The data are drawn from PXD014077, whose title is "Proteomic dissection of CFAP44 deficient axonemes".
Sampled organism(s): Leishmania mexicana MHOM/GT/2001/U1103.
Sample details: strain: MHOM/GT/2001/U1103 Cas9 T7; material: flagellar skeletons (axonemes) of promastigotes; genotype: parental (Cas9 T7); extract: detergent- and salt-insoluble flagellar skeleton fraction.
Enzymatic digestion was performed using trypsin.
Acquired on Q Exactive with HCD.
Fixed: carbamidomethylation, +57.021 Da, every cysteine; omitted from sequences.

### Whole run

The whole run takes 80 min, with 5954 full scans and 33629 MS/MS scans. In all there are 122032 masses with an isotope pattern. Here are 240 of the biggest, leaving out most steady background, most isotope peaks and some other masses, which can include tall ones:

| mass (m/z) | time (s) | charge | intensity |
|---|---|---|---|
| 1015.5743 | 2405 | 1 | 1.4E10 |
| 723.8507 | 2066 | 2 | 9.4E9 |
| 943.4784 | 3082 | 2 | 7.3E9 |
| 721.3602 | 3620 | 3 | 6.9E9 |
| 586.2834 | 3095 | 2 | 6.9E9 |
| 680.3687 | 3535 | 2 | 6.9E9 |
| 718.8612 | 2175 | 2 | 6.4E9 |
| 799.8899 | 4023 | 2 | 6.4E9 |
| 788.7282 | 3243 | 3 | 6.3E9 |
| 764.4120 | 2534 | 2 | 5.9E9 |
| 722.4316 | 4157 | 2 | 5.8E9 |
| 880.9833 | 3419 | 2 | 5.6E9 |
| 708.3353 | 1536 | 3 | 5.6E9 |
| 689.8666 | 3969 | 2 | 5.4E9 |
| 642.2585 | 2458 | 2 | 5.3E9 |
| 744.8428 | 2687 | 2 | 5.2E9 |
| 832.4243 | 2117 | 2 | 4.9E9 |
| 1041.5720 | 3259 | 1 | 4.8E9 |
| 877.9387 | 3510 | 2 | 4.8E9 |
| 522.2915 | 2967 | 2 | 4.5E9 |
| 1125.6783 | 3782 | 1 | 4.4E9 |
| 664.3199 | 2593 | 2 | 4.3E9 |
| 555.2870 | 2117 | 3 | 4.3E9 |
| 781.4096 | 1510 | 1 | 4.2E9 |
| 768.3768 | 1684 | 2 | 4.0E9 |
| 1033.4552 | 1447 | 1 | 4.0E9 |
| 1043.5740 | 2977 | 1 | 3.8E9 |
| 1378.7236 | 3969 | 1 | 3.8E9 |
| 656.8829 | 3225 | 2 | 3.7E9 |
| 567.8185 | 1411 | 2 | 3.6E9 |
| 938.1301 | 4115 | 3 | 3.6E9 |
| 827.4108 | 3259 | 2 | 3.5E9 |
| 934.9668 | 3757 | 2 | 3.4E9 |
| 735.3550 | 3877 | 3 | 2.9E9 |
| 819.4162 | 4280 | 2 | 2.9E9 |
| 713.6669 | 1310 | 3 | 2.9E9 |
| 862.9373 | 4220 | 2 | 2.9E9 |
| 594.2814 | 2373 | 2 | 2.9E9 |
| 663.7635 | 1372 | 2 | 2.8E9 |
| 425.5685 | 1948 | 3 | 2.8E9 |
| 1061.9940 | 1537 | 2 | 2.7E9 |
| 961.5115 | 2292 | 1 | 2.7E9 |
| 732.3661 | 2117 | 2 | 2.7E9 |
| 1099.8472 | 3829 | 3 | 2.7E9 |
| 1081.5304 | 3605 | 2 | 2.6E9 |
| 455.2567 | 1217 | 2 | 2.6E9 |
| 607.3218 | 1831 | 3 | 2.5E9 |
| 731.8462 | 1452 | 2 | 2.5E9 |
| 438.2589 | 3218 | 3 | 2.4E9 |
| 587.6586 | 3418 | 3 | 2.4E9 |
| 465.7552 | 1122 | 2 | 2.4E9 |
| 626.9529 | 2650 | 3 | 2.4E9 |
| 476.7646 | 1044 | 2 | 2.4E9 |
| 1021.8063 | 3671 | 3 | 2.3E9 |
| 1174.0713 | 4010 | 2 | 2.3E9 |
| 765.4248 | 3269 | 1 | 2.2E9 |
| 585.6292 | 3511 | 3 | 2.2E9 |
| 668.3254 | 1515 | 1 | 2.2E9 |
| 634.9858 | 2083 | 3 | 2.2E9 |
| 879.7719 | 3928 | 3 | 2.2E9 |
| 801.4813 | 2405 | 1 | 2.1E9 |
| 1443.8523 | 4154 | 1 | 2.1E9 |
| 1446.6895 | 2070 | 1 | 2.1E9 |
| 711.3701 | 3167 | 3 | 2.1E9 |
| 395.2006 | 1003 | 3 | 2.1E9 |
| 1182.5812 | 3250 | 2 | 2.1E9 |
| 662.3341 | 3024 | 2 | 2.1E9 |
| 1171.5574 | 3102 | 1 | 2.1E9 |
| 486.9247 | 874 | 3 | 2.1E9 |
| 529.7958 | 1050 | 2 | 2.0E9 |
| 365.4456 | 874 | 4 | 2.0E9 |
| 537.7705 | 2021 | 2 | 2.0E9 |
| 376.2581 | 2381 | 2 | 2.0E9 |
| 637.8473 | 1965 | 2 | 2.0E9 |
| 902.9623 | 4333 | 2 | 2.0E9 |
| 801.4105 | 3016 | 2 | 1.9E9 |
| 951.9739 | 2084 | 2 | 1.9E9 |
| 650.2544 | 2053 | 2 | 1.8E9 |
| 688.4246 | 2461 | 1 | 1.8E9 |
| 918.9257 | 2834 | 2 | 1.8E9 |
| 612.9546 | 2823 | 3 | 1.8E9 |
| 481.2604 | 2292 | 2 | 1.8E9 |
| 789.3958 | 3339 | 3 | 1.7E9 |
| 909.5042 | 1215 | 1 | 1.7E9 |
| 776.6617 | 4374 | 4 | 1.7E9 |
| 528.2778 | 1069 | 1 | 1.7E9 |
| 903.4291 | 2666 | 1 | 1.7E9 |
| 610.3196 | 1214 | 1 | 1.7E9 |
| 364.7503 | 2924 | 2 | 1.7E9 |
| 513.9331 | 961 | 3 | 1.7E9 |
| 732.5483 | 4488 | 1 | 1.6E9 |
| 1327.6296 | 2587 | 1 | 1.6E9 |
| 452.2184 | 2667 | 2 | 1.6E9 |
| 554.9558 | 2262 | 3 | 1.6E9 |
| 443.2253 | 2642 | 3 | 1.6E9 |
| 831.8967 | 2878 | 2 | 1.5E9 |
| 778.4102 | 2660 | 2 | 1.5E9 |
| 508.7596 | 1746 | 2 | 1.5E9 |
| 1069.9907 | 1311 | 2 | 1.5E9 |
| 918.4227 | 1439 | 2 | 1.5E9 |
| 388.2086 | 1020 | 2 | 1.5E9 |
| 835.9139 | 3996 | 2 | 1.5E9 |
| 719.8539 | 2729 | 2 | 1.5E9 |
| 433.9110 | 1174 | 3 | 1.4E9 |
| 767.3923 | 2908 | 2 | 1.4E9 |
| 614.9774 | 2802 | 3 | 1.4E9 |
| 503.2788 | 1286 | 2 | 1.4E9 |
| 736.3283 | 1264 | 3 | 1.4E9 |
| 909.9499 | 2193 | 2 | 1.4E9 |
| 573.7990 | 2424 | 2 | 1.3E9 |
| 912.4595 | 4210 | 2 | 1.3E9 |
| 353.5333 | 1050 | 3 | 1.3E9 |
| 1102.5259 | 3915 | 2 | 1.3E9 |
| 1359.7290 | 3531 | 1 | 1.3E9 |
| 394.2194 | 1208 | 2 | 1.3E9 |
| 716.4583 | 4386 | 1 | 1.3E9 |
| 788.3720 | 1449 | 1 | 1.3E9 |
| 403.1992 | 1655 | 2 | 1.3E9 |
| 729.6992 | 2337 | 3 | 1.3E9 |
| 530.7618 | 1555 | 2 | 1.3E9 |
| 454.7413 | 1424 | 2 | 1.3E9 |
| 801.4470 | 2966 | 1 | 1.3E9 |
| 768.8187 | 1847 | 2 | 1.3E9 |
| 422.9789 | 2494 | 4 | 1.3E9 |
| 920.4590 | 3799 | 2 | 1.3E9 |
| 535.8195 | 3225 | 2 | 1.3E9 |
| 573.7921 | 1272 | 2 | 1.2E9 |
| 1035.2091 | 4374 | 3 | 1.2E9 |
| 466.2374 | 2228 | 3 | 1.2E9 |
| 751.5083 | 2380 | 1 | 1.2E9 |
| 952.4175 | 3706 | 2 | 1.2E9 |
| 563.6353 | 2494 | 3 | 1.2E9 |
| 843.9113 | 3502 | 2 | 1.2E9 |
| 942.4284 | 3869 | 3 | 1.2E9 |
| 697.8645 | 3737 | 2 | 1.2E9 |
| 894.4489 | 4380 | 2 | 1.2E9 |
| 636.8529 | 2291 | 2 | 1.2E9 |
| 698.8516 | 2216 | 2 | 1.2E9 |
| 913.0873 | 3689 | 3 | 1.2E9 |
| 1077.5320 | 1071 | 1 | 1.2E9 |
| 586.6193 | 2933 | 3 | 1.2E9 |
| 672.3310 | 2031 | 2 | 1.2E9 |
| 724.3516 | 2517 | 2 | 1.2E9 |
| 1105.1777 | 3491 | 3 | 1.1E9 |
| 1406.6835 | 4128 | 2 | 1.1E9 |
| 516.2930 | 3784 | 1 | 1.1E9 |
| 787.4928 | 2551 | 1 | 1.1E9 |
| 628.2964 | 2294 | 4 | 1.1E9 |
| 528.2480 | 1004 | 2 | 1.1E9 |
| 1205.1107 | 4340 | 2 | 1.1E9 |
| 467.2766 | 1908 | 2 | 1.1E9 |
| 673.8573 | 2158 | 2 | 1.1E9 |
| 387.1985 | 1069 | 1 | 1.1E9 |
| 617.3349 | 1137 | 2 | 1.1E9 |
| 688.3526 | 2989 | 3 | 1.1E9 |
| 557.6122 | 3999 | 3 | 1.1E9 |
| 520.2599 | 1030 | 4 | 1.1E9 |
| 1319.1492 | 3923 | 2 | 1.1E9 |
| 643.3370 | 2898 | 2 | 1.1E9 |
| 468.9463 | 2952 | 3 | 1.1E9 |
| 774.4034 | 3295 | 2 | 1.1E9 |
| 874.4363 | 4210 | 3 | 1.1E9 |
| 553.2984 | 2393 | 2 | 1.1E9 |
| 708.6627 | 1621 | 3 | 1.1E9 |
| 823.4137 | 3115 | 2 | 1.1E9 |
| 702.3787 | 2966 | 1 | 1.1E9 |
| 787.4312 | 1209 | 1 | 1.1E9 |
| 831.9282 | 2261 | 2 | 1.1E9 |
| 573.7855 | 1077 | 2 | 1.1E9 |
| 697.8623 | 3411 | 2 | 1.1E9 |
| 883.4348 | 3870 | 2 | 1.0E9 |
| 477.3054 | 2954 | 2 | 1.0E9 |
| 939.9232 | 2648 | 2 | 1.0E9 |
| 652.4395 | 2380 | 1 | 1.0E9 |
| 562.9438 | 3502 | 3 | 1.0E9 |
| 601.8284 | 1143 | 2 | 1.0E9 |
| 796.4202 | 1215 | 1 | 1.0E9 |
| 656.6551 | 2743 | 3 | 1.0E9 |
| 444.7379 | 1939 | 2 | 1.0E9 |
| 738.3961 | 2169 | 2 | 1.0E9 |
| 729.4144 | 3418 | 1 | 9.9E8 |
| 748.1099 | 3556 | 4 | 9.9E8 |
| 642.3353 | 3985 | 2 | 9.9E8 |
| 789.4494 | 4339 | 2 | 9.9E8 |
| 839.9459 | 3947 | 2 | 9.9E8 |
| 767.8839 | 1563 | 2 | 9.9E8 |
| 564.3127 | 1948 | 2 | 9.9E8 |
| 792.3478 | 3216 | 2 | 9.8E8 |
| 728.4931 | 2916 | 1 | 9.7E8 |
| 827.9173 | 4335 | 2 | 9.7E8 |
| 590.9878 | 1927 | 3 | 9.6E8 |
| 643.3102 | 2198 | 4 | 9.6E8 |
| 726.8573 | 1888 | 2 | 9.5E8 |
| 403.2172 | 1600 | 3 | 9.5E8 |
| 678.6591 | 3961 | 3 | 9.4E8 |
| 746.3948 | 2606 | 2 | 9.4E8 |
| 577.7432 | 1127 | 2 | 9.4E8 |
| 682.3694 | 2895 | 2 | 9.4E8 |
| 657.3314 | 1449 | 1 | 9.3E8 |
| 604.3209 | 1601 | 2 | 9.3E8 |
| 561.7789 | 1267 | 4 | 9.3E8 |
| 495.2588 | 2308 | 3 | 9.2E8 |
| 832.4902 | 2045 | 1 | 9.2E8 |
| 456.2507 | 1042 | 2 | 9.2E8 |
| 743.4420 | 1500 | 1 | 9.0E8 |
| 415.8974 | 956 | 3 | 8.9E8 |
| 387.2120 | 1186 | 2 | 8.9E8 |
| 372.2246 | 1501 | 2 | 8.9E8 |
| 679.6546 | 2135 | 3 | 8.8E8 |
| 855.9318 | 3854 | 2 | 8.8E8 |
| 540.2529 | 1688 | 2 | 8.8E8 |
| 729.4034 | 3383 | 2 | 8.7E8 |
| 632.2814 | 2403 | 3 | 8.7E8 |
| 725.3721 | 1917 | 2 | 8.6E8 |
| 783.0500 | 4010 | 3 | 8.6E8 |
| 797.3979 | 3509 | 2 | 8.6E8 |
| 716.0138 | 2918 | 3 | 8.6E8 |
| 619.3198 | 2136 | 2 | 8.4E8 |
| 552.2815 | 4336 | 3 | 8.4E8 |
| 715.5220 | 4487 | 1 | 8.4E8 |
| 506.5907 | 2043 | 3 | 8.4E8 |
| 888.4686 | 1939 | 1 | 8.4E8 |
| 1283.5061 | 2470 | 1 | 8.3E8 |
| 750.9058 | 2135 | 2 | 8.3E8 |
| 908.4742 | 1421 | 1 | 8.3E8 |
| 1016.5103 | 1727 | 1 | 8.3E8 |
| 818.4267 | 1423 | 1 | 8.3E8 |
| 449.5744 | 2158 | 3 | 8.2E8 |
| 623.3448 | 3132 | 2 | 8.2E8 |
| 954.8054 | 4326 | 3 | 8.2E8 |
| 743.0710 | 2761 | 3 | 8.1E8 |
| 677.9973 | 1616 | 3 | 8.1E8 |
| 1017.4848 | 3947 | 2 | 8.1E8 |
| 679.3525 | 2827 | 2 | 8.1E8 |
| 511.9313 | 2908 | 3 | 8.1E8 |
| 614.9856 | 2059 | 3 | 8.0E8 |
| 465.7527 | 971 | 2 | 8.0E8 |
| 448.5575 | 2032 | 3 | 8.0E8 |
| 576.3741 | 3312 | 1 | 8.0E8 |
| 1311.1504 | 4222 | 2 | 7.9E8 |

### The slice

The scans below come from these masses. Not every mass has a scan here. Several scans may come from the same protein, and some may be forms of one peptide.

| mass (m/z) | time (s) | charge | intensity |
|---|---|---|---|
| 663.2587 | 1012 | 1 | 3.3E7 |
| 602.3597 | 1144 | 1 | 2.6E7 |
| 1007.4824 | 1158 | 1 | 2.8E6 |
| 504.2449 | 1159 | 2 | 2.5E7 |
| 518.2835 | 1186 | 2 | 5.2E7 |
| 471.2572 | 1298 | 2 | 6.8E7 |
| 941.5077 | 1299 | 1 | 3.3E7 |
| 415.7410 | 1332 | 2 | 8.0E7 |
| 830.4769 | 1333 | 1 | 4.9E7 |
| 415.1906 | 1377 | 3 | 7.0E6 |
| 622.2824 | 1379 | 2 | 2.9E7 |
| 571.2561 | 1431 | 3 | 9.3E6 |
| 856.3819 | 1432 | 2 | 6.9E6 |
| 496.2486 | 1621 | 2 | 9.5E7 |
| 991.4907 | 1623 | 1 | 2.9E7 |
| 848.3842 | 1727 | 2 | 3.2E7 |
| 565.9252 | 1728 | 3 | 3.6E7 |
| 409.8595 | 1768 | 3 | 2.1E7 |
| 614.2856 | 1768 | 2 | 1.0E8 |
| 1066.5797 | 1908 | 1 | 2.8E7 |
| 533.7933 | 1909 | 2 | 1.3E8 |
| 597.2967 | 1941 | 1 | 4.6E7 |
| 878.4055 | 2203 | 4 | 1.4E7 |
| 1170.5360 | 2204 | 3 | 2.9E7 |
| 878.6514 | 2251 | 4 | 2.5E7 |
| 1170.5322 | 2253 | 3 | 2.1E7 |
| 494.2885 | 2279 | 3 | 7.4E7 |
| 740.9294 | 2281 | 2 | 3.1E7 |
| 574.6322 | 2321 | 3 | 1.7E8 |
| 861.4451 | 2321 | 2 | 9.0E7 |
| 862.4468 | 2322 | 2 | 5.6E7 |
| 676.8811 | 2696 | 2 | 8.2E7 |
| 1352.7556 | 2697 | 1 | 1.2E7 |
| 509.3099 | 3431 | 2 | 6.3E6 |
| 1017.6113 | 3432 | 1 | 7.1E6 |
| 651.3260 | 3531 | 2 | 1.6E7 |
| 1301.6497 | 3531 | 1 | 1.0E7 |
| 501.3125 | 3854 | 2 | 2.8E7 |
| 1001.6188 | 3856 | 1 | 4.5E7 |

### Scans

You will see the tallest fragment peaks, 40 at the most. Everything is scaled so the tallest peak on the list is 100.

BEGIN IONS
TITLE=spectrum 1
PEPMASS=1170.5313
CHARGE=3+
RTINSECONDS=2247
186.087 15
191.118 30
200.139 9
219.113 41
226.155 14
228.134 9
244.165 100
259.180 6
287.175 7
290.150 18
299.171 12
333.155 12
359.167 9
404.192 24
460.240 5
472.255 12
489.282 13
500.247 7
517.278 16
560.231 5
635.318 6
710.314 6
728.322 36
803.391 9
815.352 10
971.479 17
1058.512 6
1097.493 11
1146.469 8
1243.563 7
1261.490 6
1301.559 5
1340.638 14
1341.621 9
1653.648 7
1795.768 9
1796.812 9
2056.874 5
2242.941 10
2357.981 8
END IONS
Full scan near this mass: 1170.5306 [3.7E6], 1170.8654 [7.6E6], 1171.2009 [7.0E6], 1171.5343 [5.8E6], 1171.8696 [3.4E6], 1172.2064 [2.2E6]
Putative peptide: AFANIYGTAN(+0.98)GESSSPENSRDPNASPAGGTQTDPK, likely; else AFANIYGTANGESSSPENSRDPNASPAGGTQTDPK as its M+1 isotope, long shot
Ion assignments (best match):
y2 244.17
y4 460.24
y8 803.39
y10 971.48
y11 1058.51
y14 1340.64
y25^2 1243.56
b2 219.11
b3 290.15
b4 404.19
b5 517.28
y2-H2O 226.16
b5-NH3 500.25
a2 191.12
a5 489.28
internal-AN 186.09
internal-NI-CO 200.14
internal-NI 228.13
internal-ANI 299.17
internal-FAN 333.16
internal-SRD 359.17

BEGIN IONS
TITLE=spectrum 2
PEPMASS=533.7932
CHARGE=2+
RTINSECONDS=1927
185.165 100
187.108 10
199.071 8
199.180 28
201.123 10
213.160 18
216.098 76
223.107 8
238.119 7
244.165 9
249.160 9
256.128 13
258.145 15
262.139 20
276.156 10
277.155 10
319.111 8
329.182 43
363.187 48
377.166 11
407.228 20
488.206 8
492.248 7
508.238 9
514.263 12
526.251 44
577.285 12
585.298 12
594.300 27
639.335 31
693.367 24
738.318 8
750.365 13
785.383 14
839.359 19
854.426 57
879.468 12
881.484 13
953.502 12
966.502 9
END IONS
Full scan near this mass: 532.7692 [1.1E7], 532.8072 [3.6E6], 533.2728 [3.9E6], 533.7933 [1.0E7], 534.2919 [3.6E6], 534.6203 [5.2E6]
Putative peptide: LVSQLYSEK, near certain
Ion assignments:
y2 276.16
y3 363.19
y4 526.25
y5 639.34
y7 854.43
y8 953.50
b2 213.16
y2-H2O 258.15
y4-H2O 508.24
y6-NH3 750.37
a2 185.17
internal-VS 187.11
internal-SQ 216.10
internal-LY-CO 249.16
internal-LY 277.16
internal-SQL 329.18
internal-SQLY 492.25

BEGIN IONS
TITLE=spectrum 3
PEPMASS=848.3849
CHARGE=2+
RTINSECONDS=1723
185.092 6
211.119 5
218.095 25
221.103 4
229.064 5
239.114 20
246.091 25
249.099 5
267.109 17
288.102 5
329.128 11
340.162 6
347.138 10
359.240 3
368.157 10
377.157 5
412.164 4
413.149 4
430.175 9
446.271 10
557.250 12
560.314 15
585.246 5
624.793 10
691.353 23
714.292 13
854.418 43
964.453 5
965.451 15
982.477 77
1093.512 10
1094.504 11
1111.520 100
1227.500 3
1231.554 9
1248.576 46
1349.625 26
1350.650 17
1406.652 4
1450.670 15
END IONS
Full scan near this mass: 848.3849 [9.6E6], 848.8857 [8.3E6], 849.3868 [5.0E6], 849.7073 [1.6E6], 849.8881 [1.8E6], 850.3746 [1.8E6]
Putative peptide: NMTTHEQYMNSAIR, near certain
Ion assignments:
y3 359.24
y4 446.27
y5 560.31
y6 691.35
y7 854.42
y8 982.48
y9 1111.52
y10 1248.58
y10^2 624.79
y11 1349.63
y12 1450.67
b2 246.09
b3 347.14
b5 585.25
b6 714.29
y8-NH3 965.45
y9-H2O 1093.51
y10-NH3 1231.55
b2-NH3 229.06
b3-H2O 329.13
b4-H2O 430.18
a2 218.10
a5 557.25
internal-TH-CO 211.12
internal-TH-H2O 221.10
internal-TH 239.11
internal-HE-H2O 249.10
internal-HE 267.11
internal-TTH 340.16
internal-THE 368.16

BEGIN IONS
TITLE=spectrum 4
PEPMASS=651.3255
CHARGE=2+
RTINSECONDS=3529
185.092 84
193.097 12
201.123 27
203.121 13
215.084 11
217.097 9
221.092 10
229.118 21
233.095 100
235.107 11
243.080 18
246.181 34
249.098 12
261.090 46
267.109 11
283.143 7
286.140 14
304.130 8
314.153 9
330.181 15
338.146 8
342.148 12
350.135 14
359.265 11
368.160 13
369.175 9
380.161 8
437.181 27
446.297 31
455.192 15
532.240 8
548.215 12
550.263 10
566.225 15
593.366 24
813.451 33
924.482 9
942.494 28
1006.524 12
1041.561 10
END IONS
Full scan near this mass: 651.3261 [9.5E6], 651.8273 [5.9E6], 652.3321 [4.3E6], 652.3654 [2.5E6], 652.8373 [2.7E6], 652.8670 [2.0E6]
Putative peptide: EMVEGYFSIVK, near certain
Ion assignments:
y2 246.18
y3 359.27
y4 446.30
y5 593.37
y7 813.45
y8 942.49
y9 1041.56
b2 261.09
y8-H2O 924.48
b2-H2O 243.08
b3-H2O 342.15
a2 233.10
internal-GY-CO 193.10
internal-SI 201.12
internal-FS-H2O 217.10
internal-GY 221.09
internal-VE 229.12
internal-FS 235.11
internal-VEG 286.14
internal-EGY 350.14
internal-GYF 368.16
internal-GYFS 455.19

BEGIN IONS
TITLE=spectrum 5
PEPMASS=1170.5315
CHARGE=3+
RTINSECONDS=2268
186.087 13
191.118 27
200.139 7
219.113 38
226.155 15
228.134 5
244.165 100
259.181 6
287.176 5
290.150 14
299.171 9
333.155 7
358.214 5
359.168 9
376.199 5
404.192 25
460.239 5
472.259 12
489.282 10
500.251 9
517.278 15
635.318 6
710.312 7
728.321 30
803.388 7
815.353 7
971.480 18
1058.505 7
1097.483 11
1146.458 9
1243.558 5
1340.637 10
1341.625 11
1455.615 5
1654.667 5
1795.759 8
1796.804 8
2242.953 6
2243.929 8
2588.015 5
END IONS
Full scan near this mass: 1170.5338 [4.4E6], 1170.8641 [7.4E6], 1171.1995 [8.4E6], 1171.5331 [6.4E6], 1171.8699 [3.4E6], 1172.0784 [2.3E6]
Putative peptide: AFANIYGTAN(+0.98)GESSSPENSRDPNASPAGGTQTDPK, toss-up; else AFANIYGTANGESSSPENSRDPNASPAGGTQTDPK as its M+1 isotope, long shot
Ion assignments (best match):
y2 244.17
y4 460.24
y8 803.39
y10 971.48
y11 1058.51
y14 1340.64
y25^2 1243.56
b2 219.11
b3 290.15
b4 404.19
b5 517.28
y2-H2O 226.16
b5-NH3 500.25
a2 191.12
a4 376.20
a5 489.28
internal-AN 186.09
internal-NI-CO 200.14
internal-NI 228.13
internal-ANI 299.17
internal-FAN 333.16
internal-SRD 359.17

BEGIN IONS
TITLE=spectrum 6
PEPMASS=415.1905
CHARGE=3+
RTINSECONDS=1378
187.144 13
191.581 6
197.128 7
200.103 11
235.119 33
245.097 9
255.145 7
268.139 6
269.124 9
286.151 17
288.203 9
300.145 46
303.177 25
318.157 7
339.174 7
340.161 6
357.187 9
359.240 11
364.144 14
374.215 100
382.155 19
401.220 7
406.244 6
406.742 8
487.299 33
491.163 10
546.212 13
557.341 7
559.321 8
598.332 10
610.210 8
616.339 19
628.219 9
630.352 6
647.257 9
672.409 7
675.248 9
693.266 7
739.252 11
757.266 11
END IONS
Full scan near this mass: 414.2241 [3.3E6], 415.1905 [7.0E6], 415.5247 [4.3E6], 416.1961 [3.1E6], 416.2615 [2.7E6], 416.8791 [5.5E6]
Putative peptide: HPM(+15.99)MDELAQR, near certain
Ion assignments:
y2 303.18
y3 374.22
y4 487.30
y5 616.34
b2 235.12
b3 382.16
b3^2 191.58
b5 628.22
b6 757.27
y2-NH3 286.15
y3-NH3 357.19
y5-H2O 598.33
b3-CH4SO 318.16
b3-H2O 364.14
b5-H2O 610.21
b6-CH4SO 693.27
b6-H2O 739.25
internal-AQ 200.10
internal-PM(+15.99) 245.10
internal-PM(+15.99)MD 491.16

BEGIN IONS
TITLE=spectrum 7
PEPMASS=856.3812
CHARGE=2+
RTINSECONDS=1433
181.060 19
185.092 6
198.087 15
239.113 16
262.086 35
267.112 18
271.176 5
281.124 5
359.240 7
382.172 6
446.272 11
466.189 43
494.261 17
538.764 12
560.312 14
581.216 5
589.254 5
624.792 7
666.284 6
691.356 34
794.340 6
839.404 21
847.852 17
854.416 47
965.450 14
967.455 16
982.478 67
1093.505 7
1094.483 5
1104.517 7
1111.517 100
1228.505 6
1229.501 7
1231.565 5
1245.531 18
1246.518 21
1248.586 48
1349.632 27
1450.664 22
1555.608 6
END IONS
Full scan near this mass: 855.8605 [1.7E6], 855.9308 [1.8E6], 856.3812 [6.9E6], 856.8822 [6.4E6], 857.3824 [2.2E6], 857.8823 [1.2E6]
Relative to scan 3, the neutral mass is about 15.99 Da heavier. Recurring here: scan 3's y6, y7, y8, y9, y10, y10^2, y11 and y12. Shifted by that mass: scan 3's b2 to 262.09.
Putative peptide: NM(+15.99)TTHEQYMNSAIR, near certain
Ion assignments:
y3 359.24
y4 446.27
y5 560.31
y6 691.36
y7 854.42
y8 982.48
y9 1111.52
y10 1248.59
y10^2 624.79
y11 1349.63
y12 1450.66
b2 262.09
y2-NH3 271.18
y8-NH3 965.45
y9-H2O 1093.51
y9-NH3 1094.48
b2-CH4SO 198.09
b6-CH4SO 666.28
b7-CH4SO 794.34
internal-TH 239.11

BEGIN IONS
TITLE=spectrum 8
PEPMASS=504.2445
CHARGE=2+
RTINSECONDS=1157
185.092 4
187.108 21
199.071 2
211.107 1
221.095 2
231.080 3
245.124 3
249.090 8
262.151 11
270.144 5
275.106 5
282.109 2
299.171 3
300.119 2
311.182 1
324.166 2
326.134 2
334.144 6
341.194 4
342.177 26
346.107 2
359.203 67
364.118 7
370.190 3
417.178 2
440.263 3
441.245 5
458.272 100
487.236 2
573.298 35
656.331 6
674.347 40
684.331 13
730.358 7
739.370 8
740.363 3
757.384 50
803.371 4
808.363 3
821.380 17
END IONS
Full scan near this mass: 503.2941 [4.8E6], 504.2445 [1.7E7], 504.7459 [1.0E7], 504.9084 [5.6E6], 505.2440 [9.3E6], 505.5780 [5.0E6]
Putative peptide: SVM(+15.99)TDVPSR, near certain
Ion assignments:
y2 262.15
y3 359.20
y4 458.27
y5 573.30
y6 674.35
y7 821.38
b2 187.11
b3 334.14
y2-NH3 245.12
y3-H2O 341.19
y3-NH3 342.18
y4-H2O 440.26
y4-NH3 441.25
y6-H2O 656.33
y7-CH4SO 757.38
y7-H2O 803.37
b3-CH4SO 270.14
b4-H2O 417.18
internal-PS 185.09
internal-M(+15.99)T-CO 221.10
internal-M(+15.99)T-H2O 231.08
internal-M(+15.99)T 249.09
internal-M(+15.99)TD-H2O 346.11
internal-M(+15.99)TD 364.12

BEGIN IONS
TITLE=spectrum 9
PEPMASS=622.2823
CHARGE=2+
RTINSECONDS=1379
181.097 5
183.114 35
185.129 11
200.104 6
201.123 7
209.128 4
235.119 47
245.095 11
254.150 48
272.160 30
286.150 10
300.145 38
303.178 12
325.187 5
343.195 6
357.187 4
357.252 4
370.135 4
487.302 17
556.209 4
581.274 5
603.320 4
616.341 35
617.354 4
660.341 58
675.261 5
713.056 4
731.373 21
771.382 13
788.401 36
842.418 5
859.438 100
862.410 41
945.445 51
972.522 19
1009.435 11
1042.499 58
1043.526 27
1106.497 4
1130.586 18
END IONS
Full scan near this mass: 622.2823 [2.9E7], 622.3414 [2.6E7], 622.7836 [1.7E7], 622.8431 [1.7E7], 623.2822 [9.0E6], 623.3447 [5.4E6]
Same neutral mass as scan 6, at another charge and at about the same time. Recurring here: that scan's b2, y2, y4 and y5.
Putative peptide: HPM(+15.99)MDELAQR, very likely; else HPMM(+15.99)DELAQR, long shot
Ion assignments (best match):
y2 303.18
y4 487.30
y5 616.34
y6 731.37
y7 862.41
y8 1009.44
y9 1106.50
b2 235.12
y2-NH3 286.15
y3-NH3 357.19
y8-CH4SO 945.45
y9-CH4SO 1042.50
b6-H2O^2 370.14
Likely co-fragmented peptide: ISAIAQGSNVQR (2+, m/z 622.34): b2 201.12, b3 272.16, y5 603.32, y6 660.34, y7 788.40, y8 859.44, y9 972.52, y11 1130.59

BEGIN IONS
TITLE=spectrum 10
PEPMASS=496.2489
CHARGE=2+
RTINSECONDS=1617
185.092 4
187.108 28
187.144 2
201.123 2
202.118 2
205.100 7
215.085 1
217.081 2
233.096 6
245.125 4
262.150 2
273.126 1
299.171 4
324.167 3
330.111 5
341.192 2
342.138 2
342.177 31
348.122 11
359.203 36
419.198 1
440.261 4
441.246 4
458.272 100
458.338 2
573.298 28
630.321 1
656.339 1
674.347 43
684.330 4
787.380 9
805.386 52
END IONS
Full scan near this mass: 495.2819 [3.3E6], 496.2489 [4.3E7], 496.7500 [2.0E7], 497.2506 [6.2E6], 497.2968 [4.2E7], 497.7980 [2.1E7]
Against scan 8, this peptide measures about 15.99 Da lighter. Recurring here: that scan's b2, y2, y3, y4, y5 and y6. Moved by the same mass: scan 8's y7 to 805.39.
Putative peptide: SVMTDVPSR, near certain
Ion assignments:
y2 262.15
y3 359.20
y4 458.27
y5 573.30
y6 674.35
y7 805.39
b2 187.11
b4 419.20
y2-NH3 245.13
y3-H2O 341.19
y3-NH3 342.18
y4-H2O 440.26
y4-NH3 441.25
y6-H2O 656.34
y7-H2O 787.38
internal-PS 185.09
internal-MT-CO 205.10
internal-MT-H2O 215.09
internal-TD 217.08
internal-MT 233.10
internal-MTD-H2O 330.11
internal-MTD 348.12

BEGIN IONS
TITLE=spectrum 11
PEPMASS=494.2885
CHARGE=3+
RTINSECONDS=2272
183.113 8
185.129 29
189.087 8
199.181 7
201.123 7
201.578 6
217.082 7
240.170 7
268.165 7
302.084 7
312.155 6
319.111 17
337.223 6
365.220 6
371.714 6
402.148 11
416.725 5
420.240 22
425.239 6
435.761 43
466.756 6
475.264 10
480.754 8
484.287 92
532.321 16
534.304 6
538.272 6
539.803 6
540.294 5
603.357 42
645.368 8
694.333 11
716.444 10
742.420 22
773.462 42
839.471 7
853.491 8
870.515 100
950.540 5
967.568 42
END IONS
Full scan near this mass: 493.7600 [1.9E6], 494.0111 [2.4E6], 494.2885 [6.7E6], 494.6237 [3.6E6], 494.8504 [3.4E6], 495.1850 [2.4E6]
Putative peptide: ALLSEPPGIATQRK, near certain
Ion assignments:
y4 532.32
y5 603.36
y6 716.44
y7 773.46
y8 870.52
y8^2 435.76
y9 967.57
y9^2 484.29
b2 185.13
y8-NH3 853.49
y9-NH3 950.54
y10-H2O^2 539.80
y10-NH3^2 540.29
internal-LS-H2O 183.11
internal-SE-CO 189.09
internal-LS 201.12
internal-SE 217.08
internal-PGI 268.17
internal-PPGI 365.22

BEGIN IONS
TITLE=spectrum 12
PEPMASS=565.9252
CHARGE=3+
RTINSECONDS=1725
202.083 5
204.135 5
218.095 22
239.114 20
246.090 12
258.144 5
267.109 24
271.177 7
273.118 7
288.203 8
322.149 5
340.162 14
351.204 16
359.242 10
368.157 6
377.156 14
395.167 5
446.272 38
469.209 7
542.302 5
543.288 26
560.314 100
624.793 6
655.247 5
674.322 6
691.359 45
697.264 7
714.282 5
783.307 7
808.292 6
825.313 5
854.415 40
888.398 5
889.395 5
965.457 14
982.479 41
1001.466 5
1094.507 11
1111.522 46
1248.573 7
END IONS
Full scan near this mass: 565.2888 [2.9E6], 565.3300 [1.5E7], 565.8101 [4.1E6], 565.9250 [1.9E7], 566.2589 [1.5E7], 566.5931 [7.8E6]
Same neutral mass as scan 3, in a different charge state and at about the same time. Recurring here: that scan's y4, y5, y6, y7, y8, y9, y10 and y10^2.
Putative peptide: NMTTHEQYMNSAIR, near certain
Ion assignments:
y2 288.20
y3 359.24
y4 446.27
y5 560.31
y6 691.36
y7 854.42
y8 982.48
y9 1111.52
y10 1248.57
y10^2 624.79
b2 246.09
b6 714.28
y2-NH3 271.18
y5-H2O 542.30
y5-NH3 543.29
y6-NH3 674.32
y8-NH3 965.46
y9-NH3 1094.51
b6-NH3 697.26
b7-NH3 825.31
a2 218.10
internal-NS 202.08
internal-TH 239.11
internal-HE 267.11
internal-NSA 273.12
internal-TTH-H2O 322.15
internal-TTH 340.16
internal-THE 368.16
internal-HEQ-H2O 377.16
internal-HEQ 395.17

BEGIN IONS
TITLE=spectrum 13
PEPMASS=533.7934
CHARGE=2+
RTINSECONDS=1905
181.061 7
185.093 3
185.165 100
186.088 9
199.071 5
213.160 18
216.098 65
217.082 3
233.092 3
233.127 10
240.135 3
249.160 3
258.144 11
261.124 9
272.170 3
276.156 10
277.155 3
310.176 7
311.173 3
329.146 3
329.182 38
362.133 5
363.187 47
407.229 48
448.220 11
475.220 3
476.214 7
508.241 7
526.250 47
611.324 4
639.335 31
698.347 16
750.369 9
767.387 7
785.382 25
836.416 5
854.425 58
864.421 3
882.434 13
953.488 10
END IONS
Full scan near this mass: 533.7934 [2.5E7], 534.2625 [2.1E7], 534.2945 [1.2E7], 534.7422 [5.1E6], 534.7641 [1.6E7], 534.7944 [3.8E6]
Same precursor as scan 2 and at about the same time. Recurring here: scan 2's b2, y2, y3, y4, y5, y7 and y8.
Putative peptide: LVSQLYSEK, near certain
Ion assignments:
y2 276.16
y3 363.19
y4 526.25
y5 639.34
y6 767.39
y7 854.43
y8 953.49
b2 213.16
y2-H2O 258.14
y4-H2O 508.24
y6-NH3 750.37
y7-H2O 836.42
a2 185.17
internal-SE-H2O 199.07
internal-SQ 216.10
internal-SE 217.08
internal-LY-CO 249.16
internal-LY 277.16
internal-SQL-H2O 311.17
internal-SQL 329.18
Likely co-fragmented peptide: ANPSSGFPYK (2+, m/z 534.26): b2 186.09, y2 310.18, y3 407.23, y6 698.35, y7 785.38, y8 882.43

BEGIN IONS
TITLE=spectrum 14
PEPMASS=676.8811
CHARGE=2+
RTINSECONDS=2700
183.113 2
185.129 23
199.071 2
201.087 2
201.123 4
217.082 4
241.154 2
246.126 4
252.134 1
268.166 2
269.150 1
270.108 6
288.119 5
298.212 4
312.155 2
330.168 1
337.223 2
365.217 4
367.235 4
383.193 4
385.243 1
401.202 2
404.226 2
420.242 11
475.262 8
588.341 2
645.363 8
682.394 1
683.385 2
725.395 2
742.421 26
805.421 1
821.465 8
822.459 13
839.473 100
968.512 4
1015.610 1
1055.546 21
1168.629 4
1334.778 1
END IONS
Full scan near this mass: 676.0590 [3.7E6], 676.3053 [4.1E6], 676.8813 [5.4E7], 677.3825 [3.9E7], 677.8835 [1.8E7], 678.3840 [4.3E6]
Against scan 11, the neutral mass is about 128.10 Da lighter. Shared peaks include scan 11's b2. Moved by the same mass: scan 11's y4 to 404.23 (y3 here), y5 to 475.26 (y4 here), y6 to 588.34 (y5 here), y7 to 645.36 (y6 here), y8 to 742.42 (y7 here).
Putative peptide: ALLSEPPGIATQR, near certain
Ion assignments:
y3 404.23
y4 475.26
y5 588.34
y6 645.36
y7 742.42
y8 839.47
y8^2 420.24
y9 968.51
y10 1055.55
y11 1168.63
b2 185.13
b3 298.21
b4 385.24
y7-NH3 725.40
y8-H2O 821.47
y8-NH3 822.46
b4-H2O 367.24
internal-LS-H2O 183.11
internal-SE-H2O 199.07
internal-LS 201.12
internal-SE 217.08
internal-PPG 252.13
internal-PGI 268.17
internal-LSE-H2O 312.16
internal-LSE 330.17
internal-PPGI 365.22

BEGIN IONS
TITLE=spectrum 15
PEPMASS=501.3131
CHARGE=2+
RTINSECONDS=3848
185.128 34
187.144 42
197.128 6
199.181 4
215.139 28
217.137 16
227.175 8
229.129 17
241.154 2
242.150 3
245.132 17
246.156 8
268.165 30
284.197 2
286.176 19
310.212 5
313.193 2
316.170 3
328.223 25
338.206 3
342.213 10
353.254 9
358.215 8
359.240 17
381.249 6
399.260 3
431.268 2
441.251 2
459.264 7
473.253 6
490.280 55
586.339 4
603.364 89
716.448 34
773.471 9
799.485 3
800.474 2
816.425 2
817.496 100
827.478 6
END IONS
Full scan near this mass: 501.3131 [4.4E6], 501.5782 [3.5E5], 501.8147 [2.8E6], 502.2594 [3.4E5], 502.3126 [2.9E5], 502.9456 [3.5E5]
Putative peptide: AITLLMIAR, near certain
Ion assignments:
y2 246.16
y3 359.24
y4 490.28
y5 603.36
y6 716.45
y7 817.50
b2 185.13
b3 286.18
b4 399.26
y2-NH3 229.13
y3-NH3 342.21
y4-NH3 473.25
y5-NH3 586.34
y7-H2O 799.49
y7-NH3 800.47
b3-H2O 268.17
b4-H2O 381.25
internal-IT-CO 187.14
internal-IT-H2O 197.13
internal-LL-CO 199.18
internal-IT 215.14
internal-LM-CO 217.14
internal-LL 227.18
internal-LM 245.13
internal-ITL-H2O 310.21
internal-MIA 316.17
internal-ITL 328.22
internal-LLM 358.22
internal-TLLM 459.26

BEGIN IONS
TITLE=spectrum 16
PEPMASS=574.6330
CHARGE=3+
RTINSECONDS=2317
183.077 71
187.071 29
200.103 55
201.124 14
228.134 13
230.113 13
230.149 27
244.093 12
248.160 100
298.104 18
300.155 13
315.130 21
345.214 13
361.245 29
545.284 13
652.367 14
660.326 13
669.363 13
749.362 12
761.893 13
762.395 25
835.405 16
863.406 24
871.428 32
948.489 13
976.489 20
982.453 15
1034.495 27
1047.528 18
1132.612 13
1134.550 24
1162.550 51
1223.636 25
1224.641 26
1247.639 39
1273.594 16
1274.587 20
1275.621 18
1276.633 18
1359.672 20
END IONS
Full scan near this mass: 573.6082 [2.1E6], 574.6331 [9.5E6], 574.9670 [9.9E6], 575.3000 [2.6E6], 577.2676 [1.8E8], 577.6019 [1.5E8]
Putative peptide: AQDALNSVRDYQLTK, very likely
Ion assignments:
y2 248.16
y3 361.25
y5 652.37
y10 1223.64
y13^2 761.89
b2 200.10
b3 315.13
y2-H2O 230.15
b2-NH3 183.08
b3-NH3 298.10
internal-DAL 300.16
y10 M+1 1224.64

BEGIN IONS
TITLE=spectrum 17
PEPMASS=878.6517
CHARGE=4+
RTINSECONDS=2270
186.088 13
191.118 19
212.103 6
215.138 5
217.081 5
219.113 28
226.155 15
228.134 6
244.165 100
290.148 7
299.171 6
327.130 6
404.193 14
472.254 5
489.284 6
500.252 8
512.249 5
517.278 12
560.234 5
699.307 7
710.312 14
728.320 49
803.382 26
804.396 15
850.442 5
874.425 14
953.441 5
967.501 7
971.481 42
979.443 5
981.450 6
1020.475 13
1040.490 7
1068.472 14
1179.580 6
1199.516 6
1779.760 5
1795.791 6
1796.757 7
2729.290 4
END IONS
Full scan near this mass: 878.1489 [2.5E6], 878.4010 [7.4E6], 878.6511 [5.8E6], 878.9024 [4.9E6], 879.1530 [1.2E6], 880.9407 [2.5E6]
Putative peptide: AFANIYGTANGESSSPENSRDPN(+0.98)ASPAGGTQTDPK as its M+2 isotope, toss-up; else AFANIYGTANGESSSPEN(+0.98)SRDPNASPAGGTQTDPK as its M+2 isotope, long shot
Ion assignments (best match):
y2 244.17
y8 803.38
y9 874.43
y10 971.48
y20^2 1020.48
b2 219.11
b3 290.15
b4 404.19
b5 517.28
y2-H2O 226.16
b5-NH3 500.25
a2 191.12
a5 489.28
internal-AN 186.09
internal-ES 217.08
internal-NI 228.13
internal-ANI 299.17
internal-PAGGTQ 512.25
internal-PENSRD 699.31

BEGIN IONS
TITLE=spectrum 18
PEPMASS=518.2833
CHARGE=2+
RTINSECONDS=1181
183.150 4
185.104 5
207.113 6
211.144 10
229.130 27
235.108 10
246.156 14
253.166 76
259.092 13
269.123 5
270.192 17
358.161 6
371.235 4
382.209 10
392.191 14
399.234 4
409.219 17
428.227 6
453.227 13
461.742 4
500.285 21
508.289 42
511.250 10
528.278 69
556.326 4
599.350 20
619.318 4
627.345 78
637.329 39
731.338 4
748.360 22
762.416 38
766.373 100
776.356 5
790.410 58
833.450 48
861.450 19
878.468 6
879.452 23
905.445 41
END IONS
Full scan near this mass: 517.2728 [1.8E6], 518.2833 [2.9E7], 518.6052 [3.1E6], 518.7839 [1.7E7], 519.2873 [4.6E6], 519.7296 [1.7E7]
Putative peptide: LREEVYAR, near certain
Ion assignments:
y2 246.16
y3 409.22
y4 508.29
y5 637.33
y6 766.37
y7^2 461.74
b2 270.19
b3 399.23
b4 528.28
b5 627.35
b6 790.41
b7 861.45
y2-NH3 229.13
y3-NH3 392.19
y5-H2O 619.32
y6-H2O 748.36
y7-NH3 905.45
y7-NH3^2 453.23
b2-NH3 253.17
b3-NH3 382.21
b4-NH3 511.25
a3 371.24
a4 500.29
a5 599.35
a6 762.42
a7 833.45
internal-YA-CO 207.11
internal-YA 235.11
internal-EE 259.09
internal-EEV 358.16

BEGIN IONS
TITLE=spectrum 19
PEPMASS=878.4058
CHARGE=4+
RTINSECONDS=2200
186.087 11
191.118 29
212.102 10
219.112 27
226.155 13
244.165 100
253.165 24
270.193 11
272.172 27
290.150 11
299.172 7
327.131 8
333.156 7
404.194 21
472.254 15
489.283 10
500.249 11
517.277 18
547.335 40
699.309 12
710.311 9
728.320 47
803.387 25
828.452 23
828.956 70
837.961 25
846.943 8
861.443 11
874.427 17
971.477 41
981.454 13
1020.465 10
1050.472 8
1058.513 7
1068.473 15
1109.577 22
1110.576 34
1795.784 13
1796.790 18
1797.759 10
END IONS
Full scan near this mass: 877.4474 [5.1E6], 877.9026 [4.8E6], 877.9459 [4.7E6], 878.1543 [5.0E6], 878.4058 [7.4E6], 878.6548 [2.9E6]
Putative peptide: AFANIYGTANGESSSPENSRDPNASPAGGTQTDPK as its M+2 isotope, toss-up; else AFANIYGTANGESSSPENSRDPN(+0.98)ASPAGGTQTDPK as its M+1 isotope, long shot; else AFANIYGTANGESSSPEN(+0.98)SRDPNASPAGGTQTDPK as its M+1 isotope, long shot; else AFANIYGTAN(+0.98)GESSSPENSRDPNASPAGGTQTDPK as its M+1 isotope, long shot
Ion assignments (best match):
y2 244.17
y8 803.39
y9 874.43
y10 971.48
y11 1058.51
b2 219.11
b3 290.15
b4 404.19
b5 517.28
y2-H2O 226.16
b5-NH3 500.25
a2 191.12
a5 489.28
internal-AGG 186.09
internal-ANI 299.17
internal-DPN 327.13
internal-FAN 333.16
internal-PENSRD 699.31

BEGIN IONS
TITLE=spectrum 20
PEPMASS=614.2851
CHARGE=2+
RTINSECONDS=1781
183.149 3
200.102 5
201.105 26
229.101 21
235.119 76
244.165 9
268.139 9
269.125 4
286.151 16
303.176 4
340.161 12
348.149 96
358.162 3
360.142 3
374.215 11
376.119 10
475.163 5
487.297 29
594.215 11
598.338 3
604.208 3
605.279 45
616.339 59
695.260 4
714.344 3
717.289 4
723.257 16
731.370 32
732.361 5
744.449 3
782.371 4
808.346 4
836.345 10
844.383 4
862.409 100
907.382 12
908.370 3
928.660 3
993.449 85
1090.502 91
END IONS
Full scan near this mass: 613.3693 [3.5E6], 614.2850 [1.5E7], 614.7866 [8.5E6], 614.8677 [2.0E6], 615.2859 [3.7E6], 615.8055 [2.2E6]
Compared with scan 6, the neutral mass is about 15.99 Da lighter. Shared peaks include that scan's b2, y2, y3, y4 and y5.
Putative peptide: HPMMDELAQR, near certain
Ion assignments:
y2 303.18
y3 374.22
y4 487.30
y5 616.34
y6 731.37
y7 862.41
y8 993.45
y9 1090.50
b2 235.12
y2-NH3 286.15
y6-NH3 714.34
b3-H2O 348.15
b5-H2O 594.22
b6-H2O 723.26
b7-H2O 836.35
b8-H2O 907.38
prec-H2O^2 605.28
internal-AQ 200.10
internal-PM-CO 201.11
internal-PM 229.10
internal-DEL 358.16
internal-PMM 360.14
internal-MDE 376.12
internal-PMMDE 604.21
internal-PMMDEL 717.29

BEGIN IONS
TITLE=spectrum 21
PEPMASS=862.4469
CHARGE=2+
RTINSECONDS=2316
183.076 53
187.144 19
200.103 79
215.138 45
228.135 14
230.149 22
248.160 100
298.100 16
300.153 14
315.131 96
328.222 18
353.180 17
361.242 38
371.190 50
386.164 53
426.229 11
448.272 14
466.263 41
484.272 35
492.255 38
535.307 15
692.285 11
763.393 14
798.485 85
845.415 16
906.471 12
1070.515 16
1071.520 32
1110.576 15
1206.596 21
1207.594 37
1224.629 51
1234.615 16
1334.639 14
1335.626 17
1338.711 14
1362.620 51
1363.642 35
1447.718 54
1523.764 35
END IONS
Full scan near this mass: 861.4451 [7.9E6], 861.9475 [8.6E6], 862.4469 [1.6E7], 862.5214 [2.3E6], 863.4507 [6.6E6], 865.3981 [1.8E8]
Putative peptide: AQDALNSVRDYQ(+0.98)LTK as its M+1 isotope, very likely
Ion assignments:
y2 248.16
y3 361.24
y9 1110.58
y10 1224.63
y13 1523.76
b2 200.10
b3 315.13
b4 386.16
b10 1070.52
b12 1362.62
y2-H2O 230.15
y7-H2O 906.47
y10-H2O 1206.60
y10-NH3 1207.59
b2-NH3 183.08
b3-NH3 298.10
internal-LT-CO 187.14
internal-LT 215.14
internal-LN 228.14
internal-DAL 300.15
b10 M+1 1071.52

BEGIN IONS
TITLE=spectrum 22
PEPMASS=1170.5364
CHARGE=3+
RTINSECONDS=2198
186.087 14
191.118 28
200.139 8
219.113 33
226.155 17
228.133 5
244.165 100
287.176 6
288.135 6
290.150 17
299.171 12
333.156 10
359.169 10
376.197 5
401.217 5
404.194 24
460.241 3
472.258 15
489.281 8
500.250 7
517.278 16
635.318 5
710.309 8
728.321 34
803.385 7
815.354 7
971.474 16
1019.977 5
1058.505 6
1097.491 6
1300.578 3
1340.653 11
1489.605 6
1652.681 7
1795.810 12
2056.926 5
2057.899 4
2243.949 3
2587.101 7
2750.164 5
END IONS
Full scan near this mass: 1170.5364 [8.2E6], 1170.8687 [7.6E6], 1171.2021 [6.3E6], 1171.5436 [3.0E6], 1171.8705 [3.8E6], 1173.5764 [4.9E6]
Putative peptide: AFANIYGTANGESSSPENSRDPNASPAGGTQTDPK as its M+1 isotope, very likely
Ion assignments:
y2 244.17
y4 460.24
y8 803.39
y10 971.47
y11 1058.51
y14 1340.65
y20^2 1019.98
y26^2 1300.58
b2 219.11
b3 290.15
b4 404.19
b5 517.28
y2-H2O 226.16
y18-NH3 1795.81
b5-NH3 500.25
a2 191.12
a4 376.20
a5 489.28
internal-AN 186.09
internal-NI-CO 200.14
internal-NI 228.13
internal-ANI 299.17
internal-FAN 333.16
internal-SRD 359.17

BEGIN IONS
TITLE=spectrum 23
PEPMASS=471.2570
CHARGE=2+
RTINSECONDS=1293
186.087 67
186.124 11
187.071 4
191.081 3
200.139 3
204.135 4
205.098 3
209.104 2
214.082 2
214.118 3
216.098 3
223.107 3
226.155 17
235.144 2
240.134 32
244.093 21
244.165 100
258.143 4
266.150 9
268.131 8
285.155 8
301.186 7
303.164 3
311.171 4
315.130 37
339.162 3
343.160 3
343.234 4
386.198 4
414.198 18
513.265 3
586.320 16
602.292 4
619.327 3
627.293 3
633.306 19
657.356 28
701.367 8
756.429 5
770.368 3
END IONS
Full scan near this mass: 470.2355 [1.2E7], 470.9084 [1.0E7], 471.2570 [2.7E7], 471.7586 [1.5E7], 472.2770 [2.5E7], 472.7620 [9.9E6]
Putative peptide: ANVADQVPK, near certain
Ion assignments:
y2 244.17
y3 343.23
y5 586.32
y6 657.36
y7 756.43
b2 186.09
b3 285.16
y2-H2O 226.16
b3-NH3 268.13
b4-NH3 339.16
internal-NV-CO 186.12
internal-AD 187.07
internal-NV 214.12
internal-DQ-CO 216.10
internal-DQ 244.09
internal-ADQ 315.13
internal-DQV 343.16
internal-VADQ 414.20

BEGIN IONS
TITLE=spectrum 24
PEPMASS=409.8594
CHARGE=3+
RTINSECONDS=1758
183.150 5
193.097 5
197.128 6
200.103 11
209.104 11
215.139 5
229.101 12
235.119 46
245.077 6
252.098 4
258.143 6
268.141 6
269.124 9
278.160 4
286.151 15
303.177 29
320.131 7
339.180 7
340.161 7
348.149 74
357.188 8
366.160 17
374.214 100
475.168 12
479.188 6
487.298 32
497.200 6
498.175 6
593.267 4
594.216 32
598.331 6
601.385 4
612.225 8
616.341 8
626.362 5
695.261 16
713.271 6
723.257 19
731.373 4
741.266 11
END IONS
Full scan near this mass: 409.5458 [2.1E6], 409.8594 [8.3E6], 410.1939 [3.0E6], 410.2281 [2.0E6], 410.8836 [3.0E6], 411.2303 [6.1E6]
The same neutral mass as scan 20, at another charge and at about the same time. Recurring here: scan 20's b2, y2, y3, y4, y5 and y6.
Putative peptide: HPMMDELAQR, near certain
Ion assignments:
y2 303.18
y3 374.21
y4 487.30
y5 616.34
y6 731.37
b2 235.12
b3 366.16
b4 497.20
b5 612.23
b6 741.27
y2-NH3 286.15
y3-NH3 357.19
y5-H2O 598.33
b3-H2O 348.15
b4-H2O 479.19
b5-H2O 594.22
b6-H2O 723.26
a6 713.27
internal-AQ 200.10
internal-PM 229.10
internal-DE 245.08
internal-PMMD 475.17

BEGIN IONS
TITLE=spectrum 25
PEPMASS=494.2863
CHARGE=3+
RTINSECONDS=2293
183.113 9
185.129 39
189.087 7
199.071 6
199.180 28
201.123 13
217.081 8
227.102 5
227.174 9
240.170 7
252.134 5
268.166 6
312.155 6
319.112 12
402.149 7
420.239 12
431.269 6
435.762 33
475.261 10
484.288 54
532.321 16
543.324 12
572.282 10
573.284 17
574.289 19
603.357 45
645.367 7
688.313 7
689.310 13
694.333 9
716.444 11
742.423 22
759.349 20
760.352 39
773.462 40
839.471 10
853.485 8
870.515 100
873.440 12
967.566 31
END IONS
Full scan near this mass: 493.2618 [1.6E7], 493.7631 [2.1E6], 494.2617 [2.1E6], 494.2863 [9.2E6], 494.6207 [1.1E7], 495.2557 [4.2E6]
Same precursor as scan 11 and at about the same time. Shared peaks include scan 11's y4, y5, y6, y7, y8, y8^2, y9 and y9^2.
Putative peptide: ALLSEPPGIATQRK, near certain
Ion assignments:
y3 431.27
y4 532.32
y5 603.36
y6 716.44
y7 773.46
y8 870.52
y8^2 435.76
y9 967.57
y9^2 484.29
b2 185.13
y8-NH3 853.49
internal-LS-H2O 183.11
internal-SE-CO 189.09
internal-SE-H2O 199.07
internal-LL-CO 199.18
internal-LS 201.12
internal-SE 217.08
internal-EP 227.10
internal-LL 227.17
internal-PPG 252.13
internal-PGI 268.17

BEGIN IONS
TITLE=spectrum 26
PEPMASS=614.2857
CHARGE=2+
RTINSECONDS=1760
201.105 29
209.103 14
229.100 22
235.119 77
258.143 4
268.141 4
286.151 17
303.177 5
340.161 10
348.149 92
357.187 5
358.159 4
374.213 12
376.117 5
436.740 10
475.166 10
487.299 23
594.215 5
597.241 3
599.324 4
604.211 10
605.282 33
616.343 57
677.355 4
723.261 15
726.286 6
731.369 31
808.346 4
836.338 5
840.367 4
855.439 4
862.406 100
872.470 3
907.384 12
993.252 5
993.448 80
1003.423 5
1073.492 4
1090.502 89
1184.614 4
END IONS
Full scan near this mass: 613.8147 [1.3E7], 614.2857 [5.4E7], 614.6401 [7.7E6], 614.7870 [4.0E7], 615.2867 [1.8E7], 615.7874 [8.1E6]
Same neutral mass as scan 24, in a different charge state and at about the same time. Recurring here: that scan's b2, y2, y3, y4, y5 and y6.
Putative peptide: HPMMDELAQR, near certain
Ion assignments:
y2 303.18
y3 374.21
y4 487.30
y5 616.34
y6 731.37
y7 862.41
y8 993.45
y9 1090.50
b2 235.12
y2-NH3 286.15
y3-NH3 357.19
b3-H2O 348.15
b5-H2O 594.22
b6-H2O 723.26
b7-H2O 836.34
b8-H2O 907.38
prec-H2O^2 605.28
internal-PM-CO 201.11
internal-PM 229.10
internal-DEL 358.16
internal-MDE 376.12
internal-PMMD 475.17
internal-PMMDE 604.21

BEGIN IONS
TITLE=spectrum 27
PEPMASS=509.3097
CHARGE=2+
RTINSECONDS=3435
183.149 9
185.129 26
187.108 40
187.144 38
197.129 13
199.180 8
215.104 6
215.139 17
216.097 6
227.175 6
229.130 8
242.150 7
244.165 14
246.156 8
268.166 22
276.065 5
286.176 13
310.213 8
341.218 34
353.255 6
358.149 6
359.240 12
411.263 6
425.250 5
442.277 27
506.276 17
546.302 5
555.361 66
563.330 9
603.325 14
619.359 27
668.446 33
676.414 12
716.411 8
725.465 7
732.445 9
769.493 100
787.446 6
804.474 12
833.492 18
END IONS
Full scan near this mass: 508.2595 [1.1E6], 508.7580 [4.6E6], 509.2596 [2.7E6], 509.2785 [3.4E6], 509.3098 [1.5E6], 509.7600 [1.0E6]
Against scan 15, the neutral mass is about 15.99 Da heavier. Recurring here: scan 15's b2, b3, y2 and y3. Moved by the same mass: scan 15's y4 to 506.28, y5 to 619.36, y6 to 732.45, y7 to 833.49.
Putative peptide: AITLLM(+15.99)IAR, near certain
Ion assignments:
y2 246.16
y3 359.24
y4 506.28
y5 619.36
y6 732.45
y7 833.49
b2 185.13
b3 286.18
y2-NH3 229.13
y4-CH4SO 442.28
y5-CH4SO 555.36
y6-CH4SO 668.45
y7-CH4SO 769.49
b3-H2O 268.17

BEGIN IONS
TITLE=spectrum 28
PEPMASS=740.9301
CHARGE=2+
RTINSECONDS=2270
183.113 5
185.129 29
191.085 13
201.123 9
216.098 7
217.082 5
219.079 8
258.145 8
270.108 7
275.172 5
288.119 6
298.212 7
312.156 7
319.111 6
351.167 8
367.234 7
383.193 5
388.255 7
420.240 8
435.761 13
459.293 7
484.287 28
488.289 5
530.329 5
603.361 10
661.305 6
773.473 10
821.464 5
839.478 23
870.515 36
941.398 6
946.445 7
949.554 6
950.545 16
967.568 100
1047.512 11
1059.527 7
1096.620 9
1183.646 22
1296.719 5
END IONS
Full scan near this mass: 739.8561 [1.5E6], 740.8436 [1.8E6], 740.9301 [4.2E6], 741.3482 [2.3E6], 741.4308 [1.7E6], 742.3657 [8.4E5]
Same neutral mass as scan 11, in a different charge state and at about the same time. Shared peaks include scan 11's b2, y5, y7, y8, y8^2, y9 and y9^2.
Putative peptide: ALLSEPPGIATQRK, near certain
Ion assignments:
y5 603.36
y7 773.47
y8 870.52
y8^2 435.76
y9 967.57
y9^2 484.29
y10 1096.62
y11 1183.65
y12 1296.72
b2 185.13
b3 298.21
y9-NH3 950.55
b4-H2O 367.23
internal-LS-H2O 183.11
internal-LS 201.12
internal-SE 217.08
Likely co-fragmented peptide: SMSQGAEMEAALQK (2+, m/z 740.84): b2 219.08, y2 275.17, y3 388.26, y4 459.29, y5 530.33, y10 1047.51

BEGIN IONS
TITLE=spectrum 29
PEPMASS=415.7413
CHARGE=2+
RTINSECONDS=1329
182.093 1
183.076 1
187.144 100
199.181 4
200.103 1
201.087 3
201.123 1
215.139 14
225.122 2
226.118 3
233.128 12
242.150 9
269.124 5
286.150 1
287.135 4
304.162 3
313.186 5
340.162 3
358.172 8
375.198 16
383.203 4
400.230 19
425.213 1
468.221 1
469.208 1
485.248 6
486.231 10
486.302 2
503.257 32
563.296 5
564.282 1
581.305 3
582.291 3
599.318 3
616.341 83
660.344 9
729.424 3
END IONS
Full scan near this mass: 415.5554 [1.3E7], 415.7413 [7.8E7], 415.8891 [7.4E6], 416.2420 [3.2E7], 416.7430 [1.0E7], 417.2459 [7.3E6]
Putative peptide: TIIQAER, near certain
Ion assignments:
y2 304.16
y3 375.20
y4 503.26
y5 616.34
y6 729.42
b2 215.14
y2-H2O 286.15
y2-NH3 287.14
y3-NH3 358.17
y4-H2O 485.25
y4-NH3 486.23
y5-NH3 599.32
a2 187.14
internal-AE-H2O 183.08
internal-QA 200.10
internal-AE 201.09
internal-IQ 242.15
internal-IQA 313.19

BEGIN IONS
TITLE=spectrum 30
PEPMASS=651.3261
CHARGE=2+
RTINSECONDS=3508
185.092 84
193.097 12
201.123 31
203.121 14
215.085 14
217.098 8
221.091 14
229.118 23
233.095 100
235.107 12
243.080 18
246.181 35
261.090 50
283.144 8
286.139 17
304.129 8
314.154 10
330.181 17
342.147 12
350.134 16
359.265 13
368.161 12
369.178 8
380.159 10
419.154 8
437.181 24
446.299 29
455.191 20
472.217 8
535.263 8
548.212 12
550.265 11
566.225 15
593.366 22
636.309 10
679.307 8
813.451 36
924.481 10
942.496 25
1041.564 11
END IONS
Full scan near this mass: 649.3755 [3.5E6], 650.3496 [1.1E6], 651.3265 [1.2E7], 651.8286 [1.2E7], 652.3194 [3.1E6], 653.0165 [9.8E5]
Same precursor as scan 4 and at about the same time. The peaks in common include that scan's b2, y2, y3, y4, y5, y7, y8 and y9.
Putative peptide: EMVEGYFSIVK, near certain
Ion assignments:
y2 246.18
y3 359.27
y4 446.30
y5 593.37
y7 813.45
y8 942.50
y9 1041.56
b2 261.09
y8-H2O 924.48
b2-H2O 243.08
b3-H2O 342.15
a2 233.10
internal-GY-CO 193.10
internal-SI 201.12
internal-FS-H2O 217.10
internal-GY 221.09
internal-VE 229.12
internal-FS 235.11
internal-VEG 286.14
internal-EGY 350.13
internal-GYF 368.16
internal-GYFS 455.19

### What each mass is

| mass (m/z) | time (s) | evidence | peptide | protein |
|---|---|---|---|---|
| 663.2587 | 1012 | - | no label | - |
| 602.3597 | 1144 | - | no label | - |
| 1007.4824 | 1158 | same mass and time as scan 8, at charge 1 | SVM(+15.99)TDVPSR | GTP-binding protein (E9ALK3) |
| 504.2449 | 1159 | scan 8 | SVM(+15.99)TDVPSR | GTP-binding protein (E9ALK3) |
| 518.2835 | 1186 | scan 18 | LREEVYAR | GTP-binding protein (E9ALK3) |
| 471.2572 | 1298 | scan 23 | ANVADQVPK | GTP-binding protein (E9ALK3) |
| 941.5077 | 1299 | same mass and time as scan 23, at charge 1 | ANVADQVPK | GTP-binding protein (E9ALK3) |
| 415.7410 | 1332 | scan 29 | TIIQAER | GTP-binding protein (E9ALK3) |
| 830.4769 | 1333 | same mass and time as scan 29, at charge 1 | TIIQAER | GTP-binding protein (E9ALK3) |
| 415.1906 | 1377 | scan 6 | HPM(+15.99)MDELAQR | GTP-binding protein (E9ALK3) |
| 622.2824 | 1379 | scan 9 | HPM(+15.99)MDELAQR (site uncertain) | GTP-binding protein (E9ALK3) |
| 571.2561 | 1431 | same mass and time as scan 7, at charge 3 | NM(+15.99)TTHEQYMNSAIR | GTP-binding protein (E9ALK3) |
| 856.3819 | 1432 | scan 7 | NM(+15.99)TTHEQYMNSAIR | GTP-binding protein (E9ALK3) |
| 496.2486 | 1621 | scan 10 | SVMTDVPSR | GTP-binding protein (E9ALK3) |
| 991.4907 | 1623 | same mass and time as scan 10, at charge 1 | SVMTDVPSR | GTP-binding protein (E9ALK3) |
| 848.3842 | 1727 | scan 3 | NMTTHEQYMNSAIR | GTP-binding protein (E9ALK3) |
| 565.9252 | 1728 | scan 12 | NMTTHEQYMNSAIR | GTP-binding protein (E9ALK3) |
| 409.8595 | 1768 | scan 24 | HPMMDELAQR | GTP-binding protein (E9ALK3) |
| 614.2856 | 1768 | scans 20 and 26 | HPMMDELAQR | GTP-binding protein (E9ALK3) |
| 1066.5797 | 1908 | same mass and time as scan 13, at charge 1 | LVSQLYSEK | GTP-binding protein (E9ALK3) |
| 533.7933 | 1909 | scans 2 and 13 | LVSQLYSEK | GTP-binding protein (E9ALK3) |
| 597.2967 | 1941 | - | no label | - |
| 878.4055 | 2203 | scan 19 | AFANIYGTANGESSSPENSRDPNASPAGGTQTDPK as its M+2 isotope (uncertain) | GTP-binding protein (E9ALK3) |
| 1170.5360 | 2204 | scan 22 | AFANIYGTANGESSSPENSRDPNASPAGGTQTDPK as its M+1 isotope | GTP-binding protein (E9ALK3) |
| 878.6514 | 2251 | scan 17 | AFANIYGTANGESSSPENSRDPN(+0.98)ASPAGGTQTDPK as its M+2 isotope (only a guess) | GTP-binding protein (E9ALK3), if the peptide is right |
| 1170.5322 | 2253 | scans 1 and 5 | AFANIYGTAN(+0.98)GESSSPENSRDPNASPAGGTQTDPK (modification uncertain) | GTP-binding protein (E9ALK3) |
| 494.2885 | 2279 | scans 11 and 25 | ALLSEPPGIATQRK | GTP-binding protein (E9ALK3) |
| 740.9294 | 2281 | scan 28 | ALLSEPPGIATQRK | GTP-binding protein (E9ALK3) |
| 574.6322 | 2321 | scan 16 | AQDALNSVRDYQLTK | GTP-binding protein (E9ALK3) |
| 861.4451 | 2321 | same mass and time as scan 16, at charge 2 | AQDALNSVRDYQLTK | GTP-binding protein (E9ALK3) |
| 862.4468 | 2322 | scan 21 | AQDALNSVRDYQ(+0.98)LTK as its M+1 isotope | GTP-binding protein (E9ALK3) |
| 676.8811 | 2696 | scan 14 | ALLSEPPGIATQR | GTP-binding protein (E9ALK3) |
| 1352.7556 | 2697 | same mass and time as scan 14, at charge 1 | ALLSEPPGIATQR | GTP-binding protein (E9ALK3) |
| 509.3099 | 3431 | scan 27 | AITLLM(+15.99)IAR | GTP-binding protein (E9ALK3) |
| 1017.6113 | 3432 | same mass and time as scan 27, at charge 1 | AITLLM(+15.99)IAR | GTP-binding protein (E9ALK3) |
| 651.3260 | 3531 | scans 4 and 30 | EMVEGYFSIVK | GTP-binding protein (E9ALK3) |
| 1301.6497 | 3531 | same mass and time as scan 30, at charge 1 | EMVEGYFSIVK | GTP-binding protein (E9ALK3) |
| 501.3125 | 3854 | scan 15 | AITLLMIAR | GTP-binding protein (E9ALK3) |
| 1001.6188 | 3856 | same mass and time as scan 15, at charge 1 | AITLLMIAR | GTP-binding protein (E9ALK3) |

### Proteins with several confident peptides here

- Scans 1, 2, 3, 4, 6, 7, 8, 9, 10, 11, 12, 13, 14, 15, 16, 18, 19, 20, 21, 22, 23, 24, 25, 26, 27, 28, 29 and 30: 13 peptides of GTP-binding protein (LMXM_08_29_2200, E9ALK3). These scans cover residues 473-479, 486-530, 565-573, 579-638, 642-655 and 667-681 of its 691 residues. Scans 5 and 17 may belong here too.